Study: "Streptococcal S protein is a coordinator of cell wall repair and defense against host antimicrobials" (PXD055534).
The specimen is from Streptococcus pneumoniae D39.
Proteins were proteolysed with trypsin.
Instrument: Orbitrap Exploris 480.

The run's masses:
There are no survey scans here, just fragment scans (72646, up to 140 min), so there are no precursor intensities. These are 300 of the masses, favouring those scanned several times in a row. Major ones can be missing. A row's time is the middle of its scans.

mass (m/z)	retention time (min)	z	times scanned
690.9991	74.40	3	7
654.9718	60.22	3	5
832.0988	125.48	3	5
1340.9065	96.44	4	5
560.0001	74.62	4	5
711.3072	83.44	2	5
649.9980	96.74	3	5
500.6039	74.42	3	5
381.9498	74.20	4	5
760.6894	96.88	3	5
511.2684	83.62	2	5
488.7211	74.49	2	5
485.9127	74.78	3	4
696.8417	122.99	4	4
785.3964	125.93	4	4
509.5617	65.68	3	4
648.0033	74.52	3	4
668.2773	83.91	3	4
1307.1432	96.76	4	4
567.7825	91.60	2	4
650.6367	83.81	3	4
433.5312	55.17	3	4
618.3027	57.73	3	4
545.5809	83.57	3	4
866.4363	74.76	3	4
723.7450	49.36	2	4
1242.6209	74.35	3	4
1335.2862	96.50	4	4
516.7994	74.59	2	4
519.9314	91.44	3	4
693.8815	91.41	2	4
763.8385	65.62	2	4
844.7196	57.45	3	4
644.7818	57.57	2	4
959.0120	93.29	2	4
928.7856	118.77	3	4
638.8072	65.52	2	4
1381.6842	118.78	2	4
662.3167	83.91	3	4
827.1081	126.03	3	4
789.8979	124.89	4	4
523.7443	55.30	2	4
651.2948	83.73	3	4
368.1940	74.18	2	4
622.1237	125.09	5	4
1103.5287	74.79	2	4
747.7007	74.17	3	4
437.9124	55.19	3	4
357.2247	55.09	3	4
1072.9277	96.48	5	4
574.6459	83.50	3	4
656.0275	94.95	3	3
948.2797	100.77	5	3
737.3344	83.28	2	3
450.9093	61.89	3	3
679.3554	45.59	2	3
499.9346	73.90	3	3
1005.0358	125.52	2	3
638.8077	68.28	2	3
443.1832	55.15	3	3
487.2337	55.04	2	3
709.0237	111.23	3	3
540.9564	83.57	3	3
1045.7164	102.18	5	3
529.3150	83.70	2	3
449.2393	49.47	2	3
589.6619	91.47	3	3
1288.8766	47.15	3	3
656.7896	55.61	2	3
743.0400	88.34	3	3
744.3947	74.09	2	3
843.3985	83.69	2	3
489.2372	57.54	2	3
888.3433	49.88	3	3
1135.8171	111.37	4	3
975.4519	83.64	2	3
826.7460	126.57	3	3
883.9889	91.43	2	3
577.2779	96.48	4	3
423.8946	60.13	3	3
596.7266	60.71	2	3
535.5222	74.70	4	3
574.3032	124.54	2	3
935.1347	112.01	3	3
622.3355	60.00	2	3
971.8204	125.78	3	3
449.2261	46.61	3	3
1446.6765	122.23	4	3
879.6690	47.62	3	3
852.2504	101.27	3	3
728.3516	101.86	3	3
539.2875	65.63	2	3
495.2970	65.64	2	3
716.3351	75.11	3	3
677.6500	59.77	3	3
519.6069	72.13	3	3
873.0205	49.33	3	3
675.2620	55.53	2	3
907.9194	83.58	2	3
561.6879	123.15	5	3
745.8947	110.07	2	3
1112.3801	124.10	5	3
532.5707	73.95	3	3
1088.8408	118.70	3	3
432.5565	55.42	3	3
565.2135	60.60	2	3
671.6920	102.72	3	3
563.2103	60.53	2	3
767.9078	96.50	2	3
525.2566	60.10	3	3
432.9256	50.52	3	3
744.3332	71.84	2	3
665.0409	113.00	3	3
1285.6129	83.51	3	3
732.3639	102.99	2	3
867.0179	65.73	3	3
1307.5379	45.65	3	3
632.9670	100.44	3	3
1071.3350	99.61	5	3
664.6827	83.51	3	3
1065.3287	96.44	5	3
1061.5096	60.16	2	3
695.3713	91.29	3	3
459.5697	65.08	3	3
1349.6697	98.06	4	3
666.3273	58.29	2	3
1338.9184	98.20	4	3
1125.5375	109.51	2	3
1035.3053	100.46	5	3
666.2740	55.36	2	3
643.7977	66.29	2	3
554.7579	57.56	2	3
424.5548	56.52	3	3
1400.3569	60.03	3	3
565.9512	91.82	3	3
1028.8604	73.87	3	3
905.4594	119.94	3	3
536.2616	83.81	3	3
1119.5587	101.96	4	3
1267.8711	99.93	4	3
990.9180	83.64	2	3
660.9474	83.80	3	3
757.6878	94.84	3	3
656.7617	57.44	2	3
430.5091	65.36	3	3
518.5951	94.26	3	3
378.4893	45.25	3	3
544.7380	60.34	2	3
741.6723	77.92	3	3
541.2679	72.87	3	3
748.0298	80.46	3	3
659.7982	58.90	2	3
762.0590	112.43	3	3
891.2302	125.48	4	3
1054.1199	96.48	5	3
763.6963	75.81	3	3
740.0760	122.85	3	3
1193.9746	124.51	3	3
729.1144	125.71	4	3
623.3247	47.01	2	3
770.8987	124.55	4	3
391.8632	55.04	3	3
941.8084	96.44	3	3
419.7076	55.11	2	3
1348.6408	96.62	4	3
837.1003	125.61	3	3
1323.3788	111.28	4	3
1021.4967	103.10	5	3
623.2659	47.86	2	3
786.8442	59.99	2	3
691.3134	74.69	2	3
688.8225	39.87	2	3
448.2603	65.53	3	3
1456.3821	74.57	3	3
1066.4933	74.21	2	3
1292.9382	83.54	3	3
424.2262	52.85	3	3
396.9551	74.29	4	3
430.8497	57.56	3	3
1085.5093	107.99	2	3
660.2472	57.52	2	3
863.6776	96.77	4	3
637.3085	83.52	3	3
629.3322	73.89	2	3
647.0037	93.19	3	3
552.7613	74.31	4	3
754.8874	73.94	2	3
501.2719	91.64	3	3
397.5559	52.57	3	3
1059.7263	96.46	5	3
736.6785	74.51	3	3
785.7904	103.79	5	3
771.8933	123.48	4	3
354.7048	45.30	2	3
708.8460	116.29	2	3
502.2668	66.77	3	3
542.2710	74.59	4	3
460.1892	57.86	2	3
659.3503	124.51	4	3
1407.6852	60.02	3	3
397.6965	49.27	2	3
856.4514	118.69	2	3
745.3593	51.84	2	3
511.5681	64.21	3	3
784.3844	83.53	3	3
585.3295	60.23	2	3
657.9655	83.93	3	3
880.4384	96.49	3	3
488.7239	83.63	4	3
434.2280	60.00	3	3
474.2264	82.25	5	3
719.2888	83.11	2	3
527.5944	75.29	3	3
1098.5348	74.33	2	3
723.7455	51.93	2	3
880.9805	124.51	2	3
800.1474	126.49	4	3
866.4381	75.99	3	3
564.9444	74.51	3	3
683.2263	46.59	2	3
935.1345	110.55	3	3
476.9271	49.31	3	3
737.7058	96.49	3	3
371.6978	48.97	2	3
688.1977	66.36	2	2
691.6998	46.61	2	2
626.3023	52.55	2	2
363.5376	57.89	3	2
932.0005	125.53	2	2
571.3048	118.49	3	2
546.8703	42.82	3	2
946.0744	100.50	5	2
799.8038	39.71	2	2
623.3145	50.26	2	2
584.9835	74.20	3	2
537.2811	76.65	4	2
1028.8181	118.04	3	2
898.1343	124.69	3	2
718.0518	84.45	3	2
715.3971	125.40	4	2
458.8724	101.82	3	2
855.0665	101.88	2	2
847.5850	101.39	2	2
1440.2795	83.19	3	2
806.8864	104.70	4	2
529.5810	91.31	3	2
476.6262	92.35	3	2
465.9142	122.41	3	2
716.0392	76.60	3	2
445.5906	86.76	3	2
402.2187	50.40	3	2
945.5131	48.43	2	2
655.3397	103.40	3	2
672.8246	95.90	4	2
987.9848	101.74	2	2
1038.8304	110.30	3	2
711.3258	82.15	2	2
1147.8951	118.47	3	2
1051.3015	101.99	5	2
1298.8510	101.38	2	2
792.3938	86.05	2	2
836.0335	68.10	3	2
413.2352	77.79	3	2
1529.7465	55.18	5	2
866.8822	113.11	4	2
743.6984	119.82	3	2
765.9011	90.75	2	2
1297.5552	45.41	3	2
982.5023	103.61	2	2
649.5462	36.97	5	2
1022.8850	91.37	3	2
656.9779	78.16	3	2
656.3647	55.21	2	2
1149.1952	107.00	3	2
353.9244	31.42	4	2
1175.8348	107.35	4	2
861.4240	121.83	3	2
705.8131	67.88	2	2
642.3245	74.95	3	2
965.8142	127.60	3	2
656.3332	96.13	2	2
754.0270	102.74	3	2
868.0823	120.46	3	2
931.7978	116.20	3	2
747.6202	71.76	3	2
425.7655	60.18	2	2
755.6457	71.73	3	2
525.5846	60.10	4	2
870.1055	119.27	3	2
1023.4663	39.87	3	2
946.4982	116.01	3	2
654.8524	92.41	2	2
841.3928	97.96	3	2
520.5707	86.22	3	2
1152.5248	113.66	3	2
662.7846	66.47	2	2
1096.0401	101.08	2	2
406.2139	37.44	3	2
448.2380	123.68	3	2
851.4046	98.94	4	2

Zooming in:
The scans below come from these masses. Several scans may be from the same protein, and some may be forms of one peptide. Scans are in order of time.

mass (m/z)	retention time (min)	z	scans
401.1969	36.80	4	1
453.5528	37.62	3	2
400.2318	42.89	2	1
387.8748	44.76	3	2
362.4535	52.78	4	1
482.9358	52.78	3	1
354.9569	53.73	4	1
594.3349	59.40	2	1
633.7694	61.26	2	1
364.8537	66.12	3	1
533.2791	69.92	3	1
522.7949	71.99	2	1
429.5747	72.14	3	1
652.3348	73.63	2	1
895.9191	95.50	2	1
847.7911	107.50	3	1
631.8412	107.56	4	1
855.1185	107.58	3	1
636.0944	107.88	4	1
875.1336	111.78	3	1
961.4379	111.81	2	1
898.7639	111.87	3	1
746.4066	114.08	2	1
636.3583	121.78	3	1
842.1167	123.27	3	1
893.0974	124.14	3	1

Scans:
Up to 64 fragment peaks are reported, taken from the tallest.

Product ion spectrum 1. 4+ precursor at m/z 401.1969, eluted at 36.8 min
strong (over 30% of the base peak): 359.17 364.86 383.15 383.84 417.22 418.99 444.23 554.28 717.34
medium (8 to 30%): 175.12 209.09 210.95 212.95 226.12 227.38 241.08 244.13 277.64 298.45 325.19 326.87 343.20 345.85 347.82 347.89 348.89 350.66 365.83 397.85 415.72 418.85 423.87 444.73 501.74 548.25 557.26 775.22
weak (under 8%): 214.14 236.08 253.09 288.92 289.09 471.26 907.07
Interpretation: DKVQEDGLYHQNR, 99%
From: Ribonucleoside-diphosphate reductase (nrdE, A0A0H2ZNG8)
Marked peaks: 175.12: y1 | 226.12: b2-H2O | 244.13: b2 | 277.64: y4++ | 325.19: b3-H2O | 343.20: b3 | 350.66: y5-NH3++ | 359.17: y5++ | 415.72: y6++ | 417.22: y3 | 444.23: y7++ | 471.26: b4 | 501.74: y8++ | 554.28: y4 | 557.26: y9-H2O++ | 717.34: y5

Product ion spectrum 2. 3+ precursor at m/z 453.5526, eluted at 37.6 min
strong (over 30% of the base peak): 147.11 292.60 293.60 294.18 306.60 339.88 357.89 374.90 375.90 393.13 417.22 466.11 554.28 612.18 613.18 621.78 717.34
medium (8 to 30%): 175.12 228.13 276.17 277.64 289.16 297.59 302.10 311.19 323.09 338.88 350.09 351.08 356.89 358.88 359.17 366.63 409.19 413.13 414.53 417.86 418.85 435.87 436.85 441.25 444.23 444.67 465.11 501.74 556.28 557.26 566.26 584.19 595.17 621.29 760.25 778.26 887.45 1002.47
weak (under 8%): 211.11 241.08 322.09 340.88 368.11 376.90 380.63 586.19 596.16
Relative to scan 1, the neutral mass is about 243.12 Da lighter. The peaks in common include scan 1's y1, y3, y4, y4++, y5, y5++, y7++ and y8++. Shifted by that mass: scan 1's b4 to 228.13 (b2 here).
Interpretation: VQEDGLYHQNR, 99%
From: Ribonucleoside-diphosphate reductase (nrdE, A0A0H2ZNG8)
Marked peaks: 175.12: y1 | 211.11: b2-NH3 | 228.13: b2 | 277.64: y4++ | 289.16: y2 | 302.10: int(EDG) | 359.17: y5++ | 417.22: y3 | 444.23: y7++ | 501.74: y8++ | 554.28: y4 | 557.26: y9-H2O++ | 566.26: y9++ | 621.29: y10-H2O++ | 621.78: y10-NH3++ | 717.34: y5 | 887.45: y7 | 1002.47: y8

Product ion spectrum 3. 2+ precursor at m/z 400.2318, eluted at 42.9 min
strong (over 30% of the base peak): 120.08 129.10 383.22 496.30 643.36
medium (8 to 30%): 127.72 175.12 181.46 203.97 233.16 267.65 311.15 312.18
Interpretation: GVFIAHR, 99%
From: Bifunctional protein PyrR (pyrR, Q04K45)
Marked peaks: 120.08: imm F | 129.10: a2 | 175.12: y1 | 312.18: y2 | 383.22: y3 | 496.30: y4

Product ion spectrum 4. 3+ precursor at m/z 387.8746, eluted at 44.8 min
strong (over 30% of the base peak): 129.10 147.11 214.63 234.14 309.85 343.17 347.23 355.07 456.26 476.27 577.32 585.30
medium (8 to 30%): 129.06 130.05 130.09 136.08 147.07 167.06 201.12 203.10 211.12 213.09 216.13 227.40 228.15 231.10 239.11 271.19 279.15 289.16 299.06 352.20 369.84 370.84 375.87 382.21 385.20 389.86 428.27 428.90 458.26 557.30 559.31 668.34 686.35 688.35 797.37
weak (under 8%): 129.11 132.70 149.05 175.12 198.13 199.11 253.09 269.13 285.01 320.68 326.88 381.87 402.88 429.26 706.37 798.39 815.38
Interpretation: ARDLETEISK, 99%
From: Ribonucleoside-diphosphate reductase (nrdE, A0A0H2ZNG8)
Marked peaks: 129.10: y1-H2O | 129.11: imm R | 130.09: y1-NH3 | 147.11: y1 | 201.12: int(IS) | 203.10: int(ET-CO) | 211.12: b2-NH3 | 213.09: int(ET-H2O) | 216.13: y2-H2O | 228.15: b2 | 231.10: int(ET) | 234.14: y2 | 289.16: y5++ | 343.17: b3 | 347.23: y3 | 381.87: precursor-H2O+++ | 456.26: b4 | 458.26: y4-H2O | 476.27: y4 | 557.30: a5 | 559.31: y5-H2O | 577.32: y5 | 585.30: b5 | 668.34: b6-H2O | 686.35: b6 | 688.35: y6-H2O | 706.37: y6 | 797.37: b7-H2O | 815.38: b7

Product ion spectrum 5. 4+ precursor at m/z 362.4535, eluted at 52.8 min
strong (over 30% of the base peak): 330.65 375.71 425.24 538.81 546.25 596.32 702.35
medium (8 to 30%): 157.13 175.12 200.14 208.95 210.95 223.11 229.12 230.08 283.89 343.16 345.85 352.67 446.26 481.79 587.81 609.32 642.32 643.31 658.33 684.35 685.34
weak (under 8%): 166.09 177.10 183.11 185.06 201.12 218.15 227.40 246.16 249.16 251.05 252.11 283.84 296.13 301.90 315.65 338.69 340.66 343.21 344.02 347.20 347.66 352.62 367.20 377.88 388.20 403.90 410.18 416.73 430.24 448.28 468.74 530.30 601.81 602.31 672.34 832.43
Interpretation: AAIDNIVGHGRPAR, 99%
From: Bifunctional protein PyrR (pyrR, Q04K45)
Marked peaks: 175.12: y1 | 246.16: y2 | 252.11: int(GHG) | 338.69: y6-NH3++ | 343.16: int(IDN) | 343.21: y3 | 347.20: y6++ | 367.20: y7-NH3++ | 375.71: y7++ | 416.73: y8-NH3++ | 425.24: y8++ | 481.79: y9++ | 530.30: y10-NH3++ | 538.81: y10++ | 587.81: y11-NH3++ | 596.32: y11++

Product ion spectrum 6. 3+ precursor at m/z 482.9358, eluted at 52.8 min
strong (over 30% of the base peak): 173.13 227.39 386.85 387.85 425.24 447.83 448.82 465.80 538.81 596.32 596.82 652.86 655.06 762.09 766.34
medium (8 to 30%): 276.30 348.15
The same neutral mass as scan 5, in a different charge state and at about the same time. The peaks in common include scan 5's y8++, y10++ and y11++.
Interpretation: AAIDNIVGHGRPAR, 90%
From: Bifunctional protein PyrR (pyrR, Q04K45)
Marked peaks: 425.24: y8++ | 538.81: y10++ | 596.32: y11++ | 652.86: y12++

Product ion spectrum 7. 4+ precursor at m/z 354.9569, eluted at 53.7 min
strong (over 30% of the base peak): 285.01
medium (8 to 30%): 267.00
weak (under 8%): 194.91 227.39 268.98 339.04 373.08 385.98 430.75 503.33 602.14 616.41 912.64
Interpretation: TKEVVDELTVKR, 90%
From: Bifunctional protein PyrR (pyrR, Q04K45)
Marked peaks: 430.75: y7++ | 503.33: y4 | 616.41: y5

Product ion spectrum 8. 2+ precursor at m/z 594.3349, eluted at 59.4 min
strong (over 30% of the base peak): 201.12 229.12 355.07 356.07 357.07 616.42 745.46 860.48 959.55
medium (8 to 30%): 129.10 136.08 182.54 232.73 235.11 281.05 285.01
Interpretation: EVVDELTVKR, 90%
From: Bifunctional protein PyrR (pyrR, Q04K45)
Marked peaks: 201.12: a2 | 229.12: b2 | 616.42: y5 | 745.46: y6 | 860.48: y7 | 959.55: y8

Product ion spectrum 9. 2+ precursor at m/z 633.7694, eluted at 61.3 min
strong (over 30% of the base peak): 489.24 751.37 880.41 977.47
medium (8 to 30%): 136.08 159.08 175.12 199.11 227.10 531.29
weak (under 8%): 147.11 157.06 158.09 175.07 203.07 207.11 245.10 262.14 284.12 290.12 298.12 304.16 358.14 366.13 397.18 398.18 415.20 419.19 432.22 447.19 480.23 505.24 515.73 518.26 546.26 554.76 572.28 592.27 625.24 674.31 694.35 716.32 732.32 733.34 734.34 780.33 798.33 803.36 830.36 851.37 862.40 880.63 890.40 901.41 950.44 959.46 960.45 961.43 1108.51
Interpretation: SDYANGSYFDK, 90%
From: Ribonucleoside-diphosphate reductase (nrdE, A0A0H2ZNG8)
Marked peaks: 136.08: imm Y | 147.11: y1 | 175.07: a2 | 203.07: b2 | 262.14: y2 | 366.13: b3 | 572.28: y4 | 716.32: y6 | 830.36: y7 | 901.41: y8
Apparently also in the isolation window: SAMPEGYVQER/2 at m/z 633.79, with 159.08: b2 | 175.12: y1 | 290.12: b3 | 304.16: y2 | 432.22: y3 | 531.29: y4 | 694.35: y5 | 751.37: y6 | 880.41: y7 | 977.47: y8 | 1108.51: y9

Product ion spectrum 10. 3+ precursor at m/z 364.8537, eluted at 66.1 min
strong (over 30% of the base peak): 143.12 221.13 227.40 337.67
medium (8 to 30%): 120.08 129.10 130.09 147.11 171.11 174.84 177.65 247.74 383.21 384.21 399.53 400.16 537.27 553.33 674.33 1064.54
Interpretation: GITFHNFEK, 99%
From: Ribonucleoside-diphosphate reductase (nrdE, A0A0H2ZNG8)
Marked peaks: 120.08: imm F | 129.10: y1-H2O | 130.09: y1-NH3 | 143.12: a2 | 147.11: y1 | 171.11: b2 | 337.67: y5++ | 537.27: y4 | 674.33: y5

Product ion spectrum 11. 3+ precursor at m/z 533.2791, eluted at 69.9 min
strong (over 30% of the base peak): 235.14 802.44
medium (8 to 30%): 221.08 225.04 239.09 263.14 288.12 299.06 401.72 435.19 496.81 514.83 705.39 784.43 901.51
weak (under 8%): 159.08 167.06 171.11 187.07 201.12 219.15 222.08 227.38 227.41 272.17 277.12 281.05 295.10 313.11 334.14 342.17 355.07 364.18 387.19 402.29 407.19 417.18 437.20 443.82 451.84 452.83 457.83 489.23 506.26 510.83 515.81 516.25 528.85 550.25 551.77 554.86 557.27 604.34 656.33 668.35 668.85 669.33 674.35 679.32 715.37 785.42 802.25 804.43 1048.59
Interpretation: YVTGEFVPTSDRVK, 99%
From: Ribonucleoside-diphosphate reductase (nrdE, A0A0H2ZNG8)
Marked peaks: 159.08: int(TG) | 187.07: int(GE) | 201.12: int(VT) | 235.14: a2 | 263.14: b2 | 277.12: int(EF) | 288.12: int(TGE) | 334.14: int(GEF) | 364.18: b3 | 387.19: int(VTGE) | 401.72: y7++ | 402.29: y3 | 435.19: int(TGEF) | 550.25: b5 | 557.27: int(PTSDR) | 604.34: y5 | 656.33: int(PTSDRV) | 668.35: y12++ | 679.32: b6-H2O | 705.39: y6 | 784.43: y7-H2O | 785.42: y7-NH3 | 802.44: y7 | 901.51: y8 | 1048.59: y9

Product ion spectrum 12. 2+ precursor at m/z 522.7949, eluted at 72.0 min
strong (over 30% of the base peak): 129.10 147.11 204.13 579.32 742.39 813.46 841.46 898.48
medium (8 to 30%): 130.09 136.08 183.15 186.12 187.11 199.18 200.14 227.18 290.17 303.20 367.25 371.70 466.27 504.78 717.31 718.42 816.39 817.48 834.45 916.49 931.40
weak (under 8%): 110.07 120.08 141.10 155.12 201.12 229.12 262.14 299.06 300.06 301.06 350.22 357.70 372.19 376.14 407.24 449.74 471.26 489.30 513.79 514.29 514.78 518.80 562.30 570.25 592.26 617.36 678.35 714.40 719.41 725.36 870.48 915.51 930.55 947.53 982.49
Interpretation: PIRPDYVGK, 99%
From: Bifunctional protein PyrR (pyrR, Q04K45)
Marked peaks: 129.10: y1-H2O | 130.09: y1-NH3 | 136.08: imm Y | 147.11: y1 | 183.15: a2 | 186.12: y2-H2O | 187.11: y2-NH3 | 204.13: y2 | 290.17: b5++ | 303.20: y3 | 350.22: b3-NH3 | 367.25: b3 | 371.70: b6++ | 449.74: b8++ | 466.27: y4 | 513.79: precursor-H2O++ | 562.30: b5-NH3 | 579.32: b5 | 678.35: y6 | 725.36: b6-NH3 | 742.39: b6 | 813.46: a7 | 834.45: y7 | 841.46: b7 | 870.48: a8 | 898.48: b8 | 947.53: y8

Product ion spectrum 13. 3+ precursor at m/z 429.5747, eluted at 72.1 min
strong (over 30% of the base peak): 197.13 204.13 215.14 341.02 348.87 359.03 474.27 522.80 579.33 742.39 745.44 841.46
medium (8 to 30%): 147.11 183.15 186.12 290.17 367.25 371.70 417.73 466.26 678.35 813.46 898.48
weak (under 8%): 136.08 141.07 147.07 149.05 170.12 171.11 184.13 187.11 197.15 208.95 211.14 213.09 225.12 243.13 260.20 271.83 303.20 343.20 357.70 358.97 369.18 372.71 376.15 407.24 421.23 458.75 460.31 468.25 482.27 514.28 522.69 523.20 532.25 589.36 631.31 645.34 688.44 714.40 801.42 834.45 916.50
Compared with scan 12, the neutral mass is about 242.13 Da heavier. Recurring here: that scan's y1, y2, y3, y4, y6 and y7.
Interpretation: ELPIRPDYVGK, 99%
From: Bifunctional protein PyrR (pyrR, Q04K45)
Marked peaks: 136.08: imm Y | 147.11: y1 | 186.12: y2-H2O | 187.11: y2-NH3 | 204.13: y2 | 215.14: a2 | 225.12: b2-H2O | 243.13: b2 | 303.20: y3 | 348.87: y9+++ | 367.25: int(PIR) | 376.15: int(PDY) | 417.73: y7++ | 466.26: y4 | 474.27: y8++ | 482.27: int(IRPD) | 514.28: y9-NH3++ | 522.80: y9++ | 532.25: int(RPDY) | 579.33: int(PIRPD) | 678.35: y6 | 742.39: int(PIRPDY) | 834.45: y7

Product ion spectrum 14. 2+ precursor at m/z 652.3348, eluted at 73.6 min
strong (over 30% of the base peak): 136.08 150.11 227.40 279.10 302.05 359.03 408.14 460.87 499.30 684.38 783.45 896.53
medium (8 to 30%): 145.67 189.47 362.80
Interpretation: YDELVANPNIR, 99%
From: Ribonucleoside-diphosphate reductase (nrdE, A0A0H2ZNG8)
Marked peaks: 136.08: imm Y | 279.10: b2 | 408.14: b3 | 499.30: y4 | 684.38: y6 | 783.45: y7 | 896.53: y8

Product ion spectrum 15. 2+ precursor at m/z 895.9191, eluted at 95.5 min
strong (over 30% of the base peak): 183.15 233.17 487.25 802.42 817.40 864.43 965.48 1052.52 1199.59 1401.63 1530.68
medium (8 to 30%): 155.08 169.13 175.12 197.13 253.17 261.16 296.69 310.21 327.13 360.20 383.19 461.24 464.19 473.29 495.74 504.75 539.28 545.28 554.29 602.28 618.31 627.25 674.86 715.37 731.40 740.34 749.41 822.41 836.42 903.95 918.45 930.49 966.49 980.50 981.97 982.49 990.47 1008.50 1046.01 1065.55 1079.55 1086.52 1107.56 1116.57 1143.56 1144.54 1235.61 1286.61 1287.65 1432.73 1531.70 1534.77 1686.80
Interpretation: LFEDSFSYSNQLGQR, 99%
From: Ribonucleoside-diphosphate reductase (nrdE, A0A0H2ZNG8)
Marked peaks: 175.12: y1 | 233.17: a2 | 261.16: b2 | 360.20: y3 | 473.29: y4 | 715.37: y6 | 802.42: y7 | 965.48: y8 | 1052.52: y9 | 1199.59: y10 | 1286.61: y11 | 1401.63: y12 | 1530.68: y13

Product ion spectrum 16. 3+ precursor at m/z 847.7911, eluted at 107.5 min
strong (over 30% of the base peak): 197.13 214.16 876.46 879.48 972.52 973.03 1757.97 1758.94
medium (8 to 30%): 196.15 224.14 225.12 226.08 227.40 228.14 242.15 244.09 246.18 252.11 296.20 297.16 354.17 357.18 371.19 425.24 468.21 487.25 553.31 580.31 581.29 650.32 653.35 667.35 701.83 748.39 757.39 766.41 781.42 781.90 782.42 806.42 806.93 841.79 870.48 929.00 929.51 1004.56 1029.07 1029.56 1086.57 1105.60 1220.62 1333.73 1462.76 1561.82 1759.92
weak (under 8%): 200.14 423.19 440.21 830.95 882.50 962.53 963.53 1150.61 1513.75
Interpretation: QLENLSVPVVELDTKPFRDDVK, 99%
From: Bifunctional protein PyrR (pyrR, Q04K45)
Marked peaks: 197.13: int(VP) | 200.14: int(NL-CO) | 214.16: a2 | 224.14: b2-H2O | 225.12: b2-NH3 | 226.08: int(EN-H2O) | 228.14: int(NL) | 242.15: b2 | 244.09: int(EN) | 246.18: y2 | 296.20: int(VPV) | 354.17: b3-NH3 | 357.18: int(LEN) | 371.19: b3 | 425.24: int(PVVE) | 468.21: b4-NH3 | 553.31: y9++ | 580.31: b5-H2O | 581.29: b5-NH3 | 653.35: int(PVVELD) | 667.35: y11++ | 766.41: b7-H2O | 781.42: y13++ | 830.95: y14++ | 841.79: precursor-H2O+++ | 870.48: y15-H2O++ | 876.46: y7 | 879.48: y15++ | 929.00: y16++ | 962.53: b9-H2O | 963.53: b9-NH3 | 972.52: y17++ | 973.03: y17++ 13C | 1004.56: y8 | 1029.07: y18++ | 1105.60: y9 | 1150.61: y20++ | 1220.62: y10 | 1333.73: y11 | 1462.76: y12 | 1561.82: y13 | 1757.97: y15

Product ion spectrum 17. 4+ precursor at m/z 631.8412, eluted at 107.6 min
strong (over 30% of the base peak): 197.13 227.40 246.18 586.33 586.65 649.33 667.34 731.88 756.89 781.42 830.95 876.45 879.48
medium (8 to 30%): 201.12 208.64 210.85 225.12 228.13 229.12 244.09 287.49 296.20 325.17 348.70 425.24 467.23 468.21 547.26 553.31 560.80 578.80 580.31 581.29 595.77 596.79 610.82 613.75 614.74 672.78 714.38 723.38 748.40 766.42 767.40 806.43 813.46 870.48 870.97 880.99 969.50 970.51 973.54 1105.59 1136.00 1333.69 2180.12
Relative to scan 16, this peptide measures about 17.02 Da lighter. Recurring here: scan 16's y2, y7, y9, y9++, y13++, y14++ and y15++.
Interpretation: (pyro)-QLENLSVPVVELDTKPFRDDVK, 90%
From: Bifunctional protein PyrR (pyrR, Q04K45)
Marked peaks: 197.13: a2 | 201.12: int(LS) | 225.12: b2 | 228.13: int(NL) | 229.12: int(VE) | 244.09: int(EN) | 246.18: y2 | 296.20: int(VPV) | 468.21: b4 | 553.31: y9++ | 581.29: b5 | 586.65: y15+++ | 610.82: y10++ | 723.38: y12-NH3++ | 731.88: y12++ | 767.40: b7 | 781.42: y13++ | 830.95: y14++ | 870.48: y15-H2O++ | 870.97: y15-NH3++ | 876.45: y7 | 879.48: y15++ | 1105.59: y9 | 1333.69: y11

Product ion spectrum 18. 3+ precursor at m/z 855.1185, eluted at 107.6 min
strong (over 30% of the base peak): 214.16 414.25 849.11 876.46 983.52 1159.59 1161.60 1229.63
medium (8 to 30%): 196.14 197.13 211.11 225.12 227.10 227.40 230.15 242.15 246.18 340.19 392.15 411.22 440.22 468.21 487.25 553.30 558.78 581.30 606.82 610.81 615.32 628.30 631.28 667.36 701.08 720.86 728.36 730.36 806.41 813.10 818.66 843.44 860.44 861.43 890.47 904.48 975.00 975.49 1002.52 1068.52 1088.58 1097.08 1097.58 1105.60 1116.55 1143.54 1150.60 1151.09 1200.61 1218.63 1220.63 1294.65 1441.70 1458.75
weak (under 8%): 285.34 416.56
Interpretation: QLENLSVPVVELDTKPFRDDVK with a sodium ion in place of a proton (+21.982 Da) (unlocalised), 40%
From: Bifunctional protein PyrR (pyrR, Q04K45), if the peptide is right
Marked peaks: 197.13: int(VP) | 214.16: a2 | 225.12: b2-NH3 | 230.15: int(TK) | 242.15: b2 | 246.18: y2 | 468.21: b4-NH3 | 553.30: y9++ | 581.30: b5-NH3 | 610.81: y10++ | 667.36: y11++ | 849.11: precursor-H2O+++ | 876.46: y7 | 890.47: y15++ | 975.00: y17-NH3++ | 983.52: y17++ | 1088.58: y9-NH3 | 1097.08: y19++ | 1097.58: y19++ 13C | 1105.60: y9 | 1150.60: b20-H2O++ | 1151.09: b20-NH3++ | 1159.59: b20++ | 1161.60: y20++ | 1200.61: b21-NH3++ | 1220.63: y10 | 1441.70: b13-NH3 | 1458.75: b13

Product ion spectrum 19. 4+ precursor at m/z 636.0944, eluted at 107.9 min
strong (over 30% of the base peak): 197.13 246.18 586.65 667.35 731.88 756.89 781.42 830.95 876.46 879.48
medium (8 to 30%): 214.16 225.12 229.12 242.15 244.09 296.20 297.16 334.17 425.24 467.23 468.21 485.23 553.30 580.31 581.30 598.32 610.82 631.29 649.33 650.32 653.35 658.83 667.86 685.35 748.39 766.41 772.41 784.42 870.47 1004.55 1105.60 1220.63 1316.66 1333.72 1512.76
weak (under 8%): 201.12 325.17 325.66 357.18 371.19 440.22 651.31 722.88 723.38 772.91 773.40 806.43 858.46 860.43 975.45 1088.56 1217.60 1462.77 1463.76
Same neutral mass as scan 16, at another charge and at about the same time. Recurring here: scan 16's y8, y9, y9++, y10, y11, y13++, y14++ and y15++.
Interpretation: QLENLSVPVVELDTKPFRDDVK, 99%
From: Bifunctional protein PyrR (pyrR, Q04K45)
Marked peaks: 197.13: int(VP) | 201.12: int(LS) | 214.16: a2 | 225.12: b2-NH3 | 229.12: int(VE) | 242.15: b2 | 244.09: int(EN) | 246.18: y2 | 296.20: int(VPV) | 357.18: int(LEN) | 371.19: b3 | 425.24: int(PVVE) | 467.23: b4-H2O | 468.21: b4-NH3 | 485.23: b4 | 553.30: y9++ | 580.31: b5-H2O | 581.30: b5-NH3 | 586.65: y15+++ | 598.32: b5 | 610.82: y10++ | 631.29: int(PFRDD) | 653.35: int(PVVELD) | 685.35: b6 | 722.88: y12-H2O++ | 723.38: y12-H2O++ 13C | 731.88: y12++ | 766.41: b7-H2O | 772.41: y13-H2O++ | 772.91: y13-NH3++ | 773.40: y13-NH3++ 13C | 781.42: y13++ | 784.42: b7 | 830.95: y14++ | 858.46: y7-H2O | 870.47: y15-H2O++ | 876.46: y7 | 879.48: y15++ | 1004.55: y8 | 1105.60: y9 | 1220.63: y10 | 1333.72: y11

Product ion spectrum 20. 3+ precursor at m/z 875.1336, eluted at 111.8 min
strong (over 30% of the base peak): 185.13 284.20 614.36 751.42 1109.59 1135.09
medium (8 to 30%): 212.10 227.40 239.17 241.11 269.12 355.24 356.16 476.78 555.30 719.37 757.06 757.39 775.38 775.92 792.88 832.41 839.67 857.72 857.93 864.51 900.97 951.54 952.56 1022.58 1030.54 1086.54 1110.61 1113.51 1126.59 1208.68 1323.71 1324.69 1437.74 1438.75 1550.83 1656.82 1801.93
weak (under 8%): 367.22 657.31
Interpretation: LAVAPNGSISYINDVSASIHPITQR, 99%
From: Ribonucleoside-diphosphate reductase (nrdE, A0A0H2ZNG8)
Marked peaks: 185.13: b2 | 212.10: int(PN) | 269.12: int(PNG) | 284.20: b3 | 355.24: b4 | 356.16: int(PNGS) | 555.30: y10++ | 614.36: y5 | 719.37: y13++ | 751.42: y6 | 775.92: y14++ | 864.51: y7 | 900.97: y16++ | 951.54: y8 | 1022.58: y9 | 1086.54: y20++ | 1109.59: y10 | 1126.59: y21-NH3++ | 1135.09: y21++ | 1208.68: y11 | 1323.71: y12 | 1437.74: y13 | 1438.75: y13 13C | 1550.83: y14

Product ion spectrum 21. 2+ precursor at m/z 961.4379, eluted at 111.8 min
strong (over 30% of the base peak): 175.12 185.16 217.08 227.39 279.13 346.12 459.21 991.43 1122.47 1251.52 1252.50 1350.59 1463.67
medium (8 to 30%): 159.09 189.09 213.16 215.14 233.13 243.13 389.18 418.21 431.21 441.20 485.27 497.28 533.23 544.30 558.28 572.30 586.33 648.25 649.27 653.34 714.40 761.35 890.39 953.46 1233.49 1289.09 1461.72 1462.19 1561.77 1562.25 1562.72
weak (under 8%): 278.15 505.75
Interpretation: SEEIIVEMTELDDQDR, 99%
From: Bifunctional protein PyrR (pyrR, Q04K45)
Marked peaks: 175.12: y1 | 185.16: int(IV-CO) | 189.09: a2 | 213.16: int(IV) | 215.14: int(EI-CO) | 217.08: b2 | 243.13: int(EI) | 346.12: b3 | 418.21: y3 | 431.21: a4 | 441.20: b4-H2O | 459.21: b4 | 533.23: y4 | 544.30: a5 | 572.30: b5 | 648.25: y5 | 761.35: y6 | 890.39: y7 | 991.43: y8 | 1122.47: y9 | 1233.49: y10-H2O | 1251.52: y10 | 1350.59: y11 | 1463.67: y12

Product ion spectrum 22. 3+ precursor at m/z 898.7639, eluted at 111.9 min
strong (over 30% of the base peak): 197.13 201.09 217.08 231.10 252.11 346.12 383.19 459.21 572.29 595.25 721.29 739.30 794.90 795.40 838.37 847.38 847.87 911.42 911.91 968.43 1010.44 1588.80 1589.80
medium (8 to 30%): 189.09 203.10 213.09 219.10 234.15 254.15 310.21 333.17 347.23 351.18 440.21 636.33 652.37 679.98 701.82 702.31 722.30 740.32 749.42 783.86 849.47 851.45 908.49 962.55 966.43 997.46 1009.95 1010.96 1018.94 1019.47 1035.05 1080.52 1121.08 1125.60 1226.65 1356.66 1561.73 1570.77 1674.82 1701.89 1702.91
Interpretation: SEEIIVEM(ox)TELDDQDRVLITEEA selected as M+1, 90%
From: Bifunctional protein PyrR (pyrR, Q04K45)
Marked peaks: 189.09: a2 | 201.09: y2-H2O | 217.08: b2 | 219.10: y2 | 346.12: b3 | 459.21: b4 | 572.29: b5 | 1009.95: b17++

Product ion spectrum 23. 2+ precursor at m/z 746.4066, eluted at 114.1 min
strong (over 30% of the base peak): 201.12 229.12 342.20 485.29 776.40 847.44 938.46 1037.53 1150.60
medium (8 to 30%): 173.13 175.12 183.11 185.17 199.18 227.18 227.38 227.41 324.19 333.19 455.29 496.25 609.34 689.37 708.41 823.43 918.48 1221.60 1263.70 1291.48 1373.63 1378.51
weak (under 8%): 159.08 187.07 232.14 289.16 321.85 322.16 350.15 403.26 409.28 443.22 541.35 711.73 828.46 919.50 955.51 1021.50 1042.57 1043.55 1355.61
Interpretation: EVILVDDVLYTGR, 99%
From: Bifunctional protein PyrR (pyrR, Q04K45)
Marked peaks: 159.08: int(TG) | 175.12: y1 | 199.18: int(IL-CO) | 201.12: a2 | 227.18: int(IL) | 229.12: b2 | 232.14: y2 | 324.19: b3-H2O | 333.19: y3 | 342.20: b3 | 443.22: int(LVDD) | 455.29: b4 | 496.25: y4 | 609.34: y5 | 708.41: y6 | 823.43: y7 | 938.46: y8 | 1037.53: y9 | 1150.60: y10 | 1263.70: y11

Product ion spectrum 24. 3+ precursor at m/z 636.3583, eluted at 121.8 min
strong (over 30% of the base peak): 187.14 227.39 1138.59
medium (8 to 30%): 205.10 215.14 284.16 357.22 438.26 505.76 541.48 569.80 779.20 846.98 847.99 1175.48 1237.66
Interpretation: TLSLGVVVPDKFYELAR, 60%
From: Ribonucleoside-diphosphate reductase (nrdE, A0A0H2ZNG8), if the peptide is right
Marked peaks: 187.14: a2 | 215.14: b2 | 284.16: b3-H2O | 357.22: int(SLGV) | 569.80: y9++ | 846.98: y15++ | 1138.59: y9 | 1237.66: y10

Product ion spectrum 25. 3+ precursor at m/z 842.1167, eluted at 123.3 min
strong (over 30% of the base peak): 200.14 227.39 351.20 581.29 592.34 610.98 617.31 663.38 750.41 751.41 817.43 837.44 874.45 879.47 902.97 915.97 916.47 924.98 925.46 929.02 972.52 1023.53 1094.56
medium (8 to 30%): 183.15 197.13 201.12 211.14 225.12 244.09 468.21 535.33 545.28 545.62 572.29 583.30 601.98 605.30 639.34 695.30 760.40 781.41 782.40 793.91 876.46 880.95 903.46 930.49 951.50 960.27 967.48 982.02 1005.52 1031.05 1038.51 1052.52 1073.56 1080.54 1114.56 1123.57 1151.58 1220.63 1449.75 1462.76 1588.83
Same neutral mass as scan 17, at another charge, but 16 min later. Shared peaks include that scan's b2, b4, b5, y7, y13++ and y15++.
Interpretation: (pyro)-QLENLSVPVVELDTKPFRDDVK, 90%
From: Bifunctional protein PyrR (pyrR, Q04K45)
Marked peaks: 197.13: a2 | 225.12: b2 | 468.21: b4 | 581.29: b5 | 781.41: y13++ | 876.46: y7 | 879.47: y15++ | 929.02: y16++ | 972.52: y17++ | 1073.56: b19-H2O++ | 1220.63: y10 | 1462.76: y12

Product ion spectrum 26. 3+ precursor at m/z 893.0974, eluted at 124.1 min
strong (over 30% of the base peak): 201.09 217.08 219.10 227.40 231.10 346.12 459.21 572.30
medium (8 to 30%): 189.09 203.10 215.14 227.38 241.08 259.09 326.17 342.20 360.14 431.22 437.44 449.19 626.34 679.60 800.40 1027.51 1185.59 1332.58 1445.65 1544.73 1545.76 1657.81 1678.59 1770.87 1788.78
Against scan 21, this peptide measures about 755.41 Da heavier. The peaks in common include scan 21's b2, b3, b4 and b5.
Interpretation: SEEIIVEMTELDDQDRVLITEEA, 90%
From: Bifunctional protein PyrR (pyrR, Q04K45)
Marked peaks: 189.09: a2 | 201.09: y2-H2O | 203.10: int(TE-CO) | 215.14: int(IT) | 217.08: b2 | 219.10: y2 | 231.10: int(TE) | 241.08: int(EE-H2O) | 259.09: int(EE) | 342.20: int(IVE) | 346.12: b3 | 360.14: int(TEE) | 431.22: a4 | 449.19: y4 | 459.21: b4 | 572.30: b5 | 800.40: b7

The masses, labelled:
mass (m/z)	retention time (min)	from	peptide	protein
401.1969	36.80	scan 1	DKVQEDGLYHQNR	nrdE
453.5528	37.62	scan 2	VQEDGLYHQNR	nrdE
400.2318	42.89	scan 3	GVFIAHR	pyrR
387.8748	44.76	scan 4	ARDLETEISK	nrdE
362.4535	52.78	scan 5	AAIDNIVGHGRPAR	pyrR
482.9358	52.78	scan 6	AAIDNIVGHGRPAR	pyrR
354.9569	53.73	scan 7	TKEVVDELTVKR	pyrR
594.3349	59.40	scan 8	EVVDELTVKR	pyrR
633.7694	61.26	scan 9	SDYANGSYFDK	nrdE
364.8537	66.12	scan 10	GITFHNFEK	nrdE
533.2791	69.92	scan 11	YVTGEFVPTSDRVK	nrdE
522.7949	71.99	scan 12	PIRPDYVGK	pyrR
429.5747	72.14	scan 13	ELPIRPDYVGK	pyrR
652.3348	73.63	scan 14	YDELVANPNIR	nrdE
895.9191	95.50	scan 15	LFEDSFSYSNQLGQR	nrdE
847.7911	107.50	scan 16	QLENLSVPVVELDTKPFRDDVK	pyrR
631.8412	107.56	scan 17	(pyro)-QLENLSVPVVELDTKPFRDDVK	pyrR
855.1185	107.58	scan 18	QLENLSVPVVELDTKPFRDDVK + a sodium ion in place of a proton (+21.982 Da) (site open) (only a guess)	pyrR, if the peptide is right
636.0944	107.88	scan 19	QLENLSVPVVELDTKPFRDDVK	pyrR
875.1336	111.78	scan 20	LAVAPNGSISYINDVSASIHPITQR	nrdE
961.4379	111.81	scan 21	SEEIIVEMTELDDQDR	pyrR
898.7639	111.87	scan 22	SEEIIVEM(ox)TELDDQDRVLITEEA selected as M+1	pyrR
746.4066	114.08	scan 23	EVILVDDVLYTGR	pyrR
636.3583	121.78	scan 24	TLSLGVVVPDKFYELAR (uncertain)	nrdE, if the peptide is right
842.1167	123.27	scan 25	(pyro)-QLENLSVPVVELDTKPFRDDVK	pyrR
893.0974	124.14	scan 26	SEEIIVEMTELDDQDRVLITEEA	pyrR

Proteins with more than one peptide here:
- Scans 1, 2, 4, 9, 10, 11, 14, 15 and 20: 9 peptides of Ribonucleoside-diphosphate reductase (nrdE, A0A0H2ZNG8). These scans cover residues 231-245, 325-335, 341-350, 511-544 and 563-600 of its 719 residues. Scan 24 may belong here too.
- Scans 3, 5, 6, 7, 8, 12, 13, 16, 17, 19, 21, 22, 23, 25 and 26: 10 peptides of Bifunctional protein PyrR (pyrR, Q04K45). These scans cover residues 3-14, 42-48, 55-76, 92-104, 108-121, 134-144 and 151-173 of its 173 residues. Scan 18 may belong here too.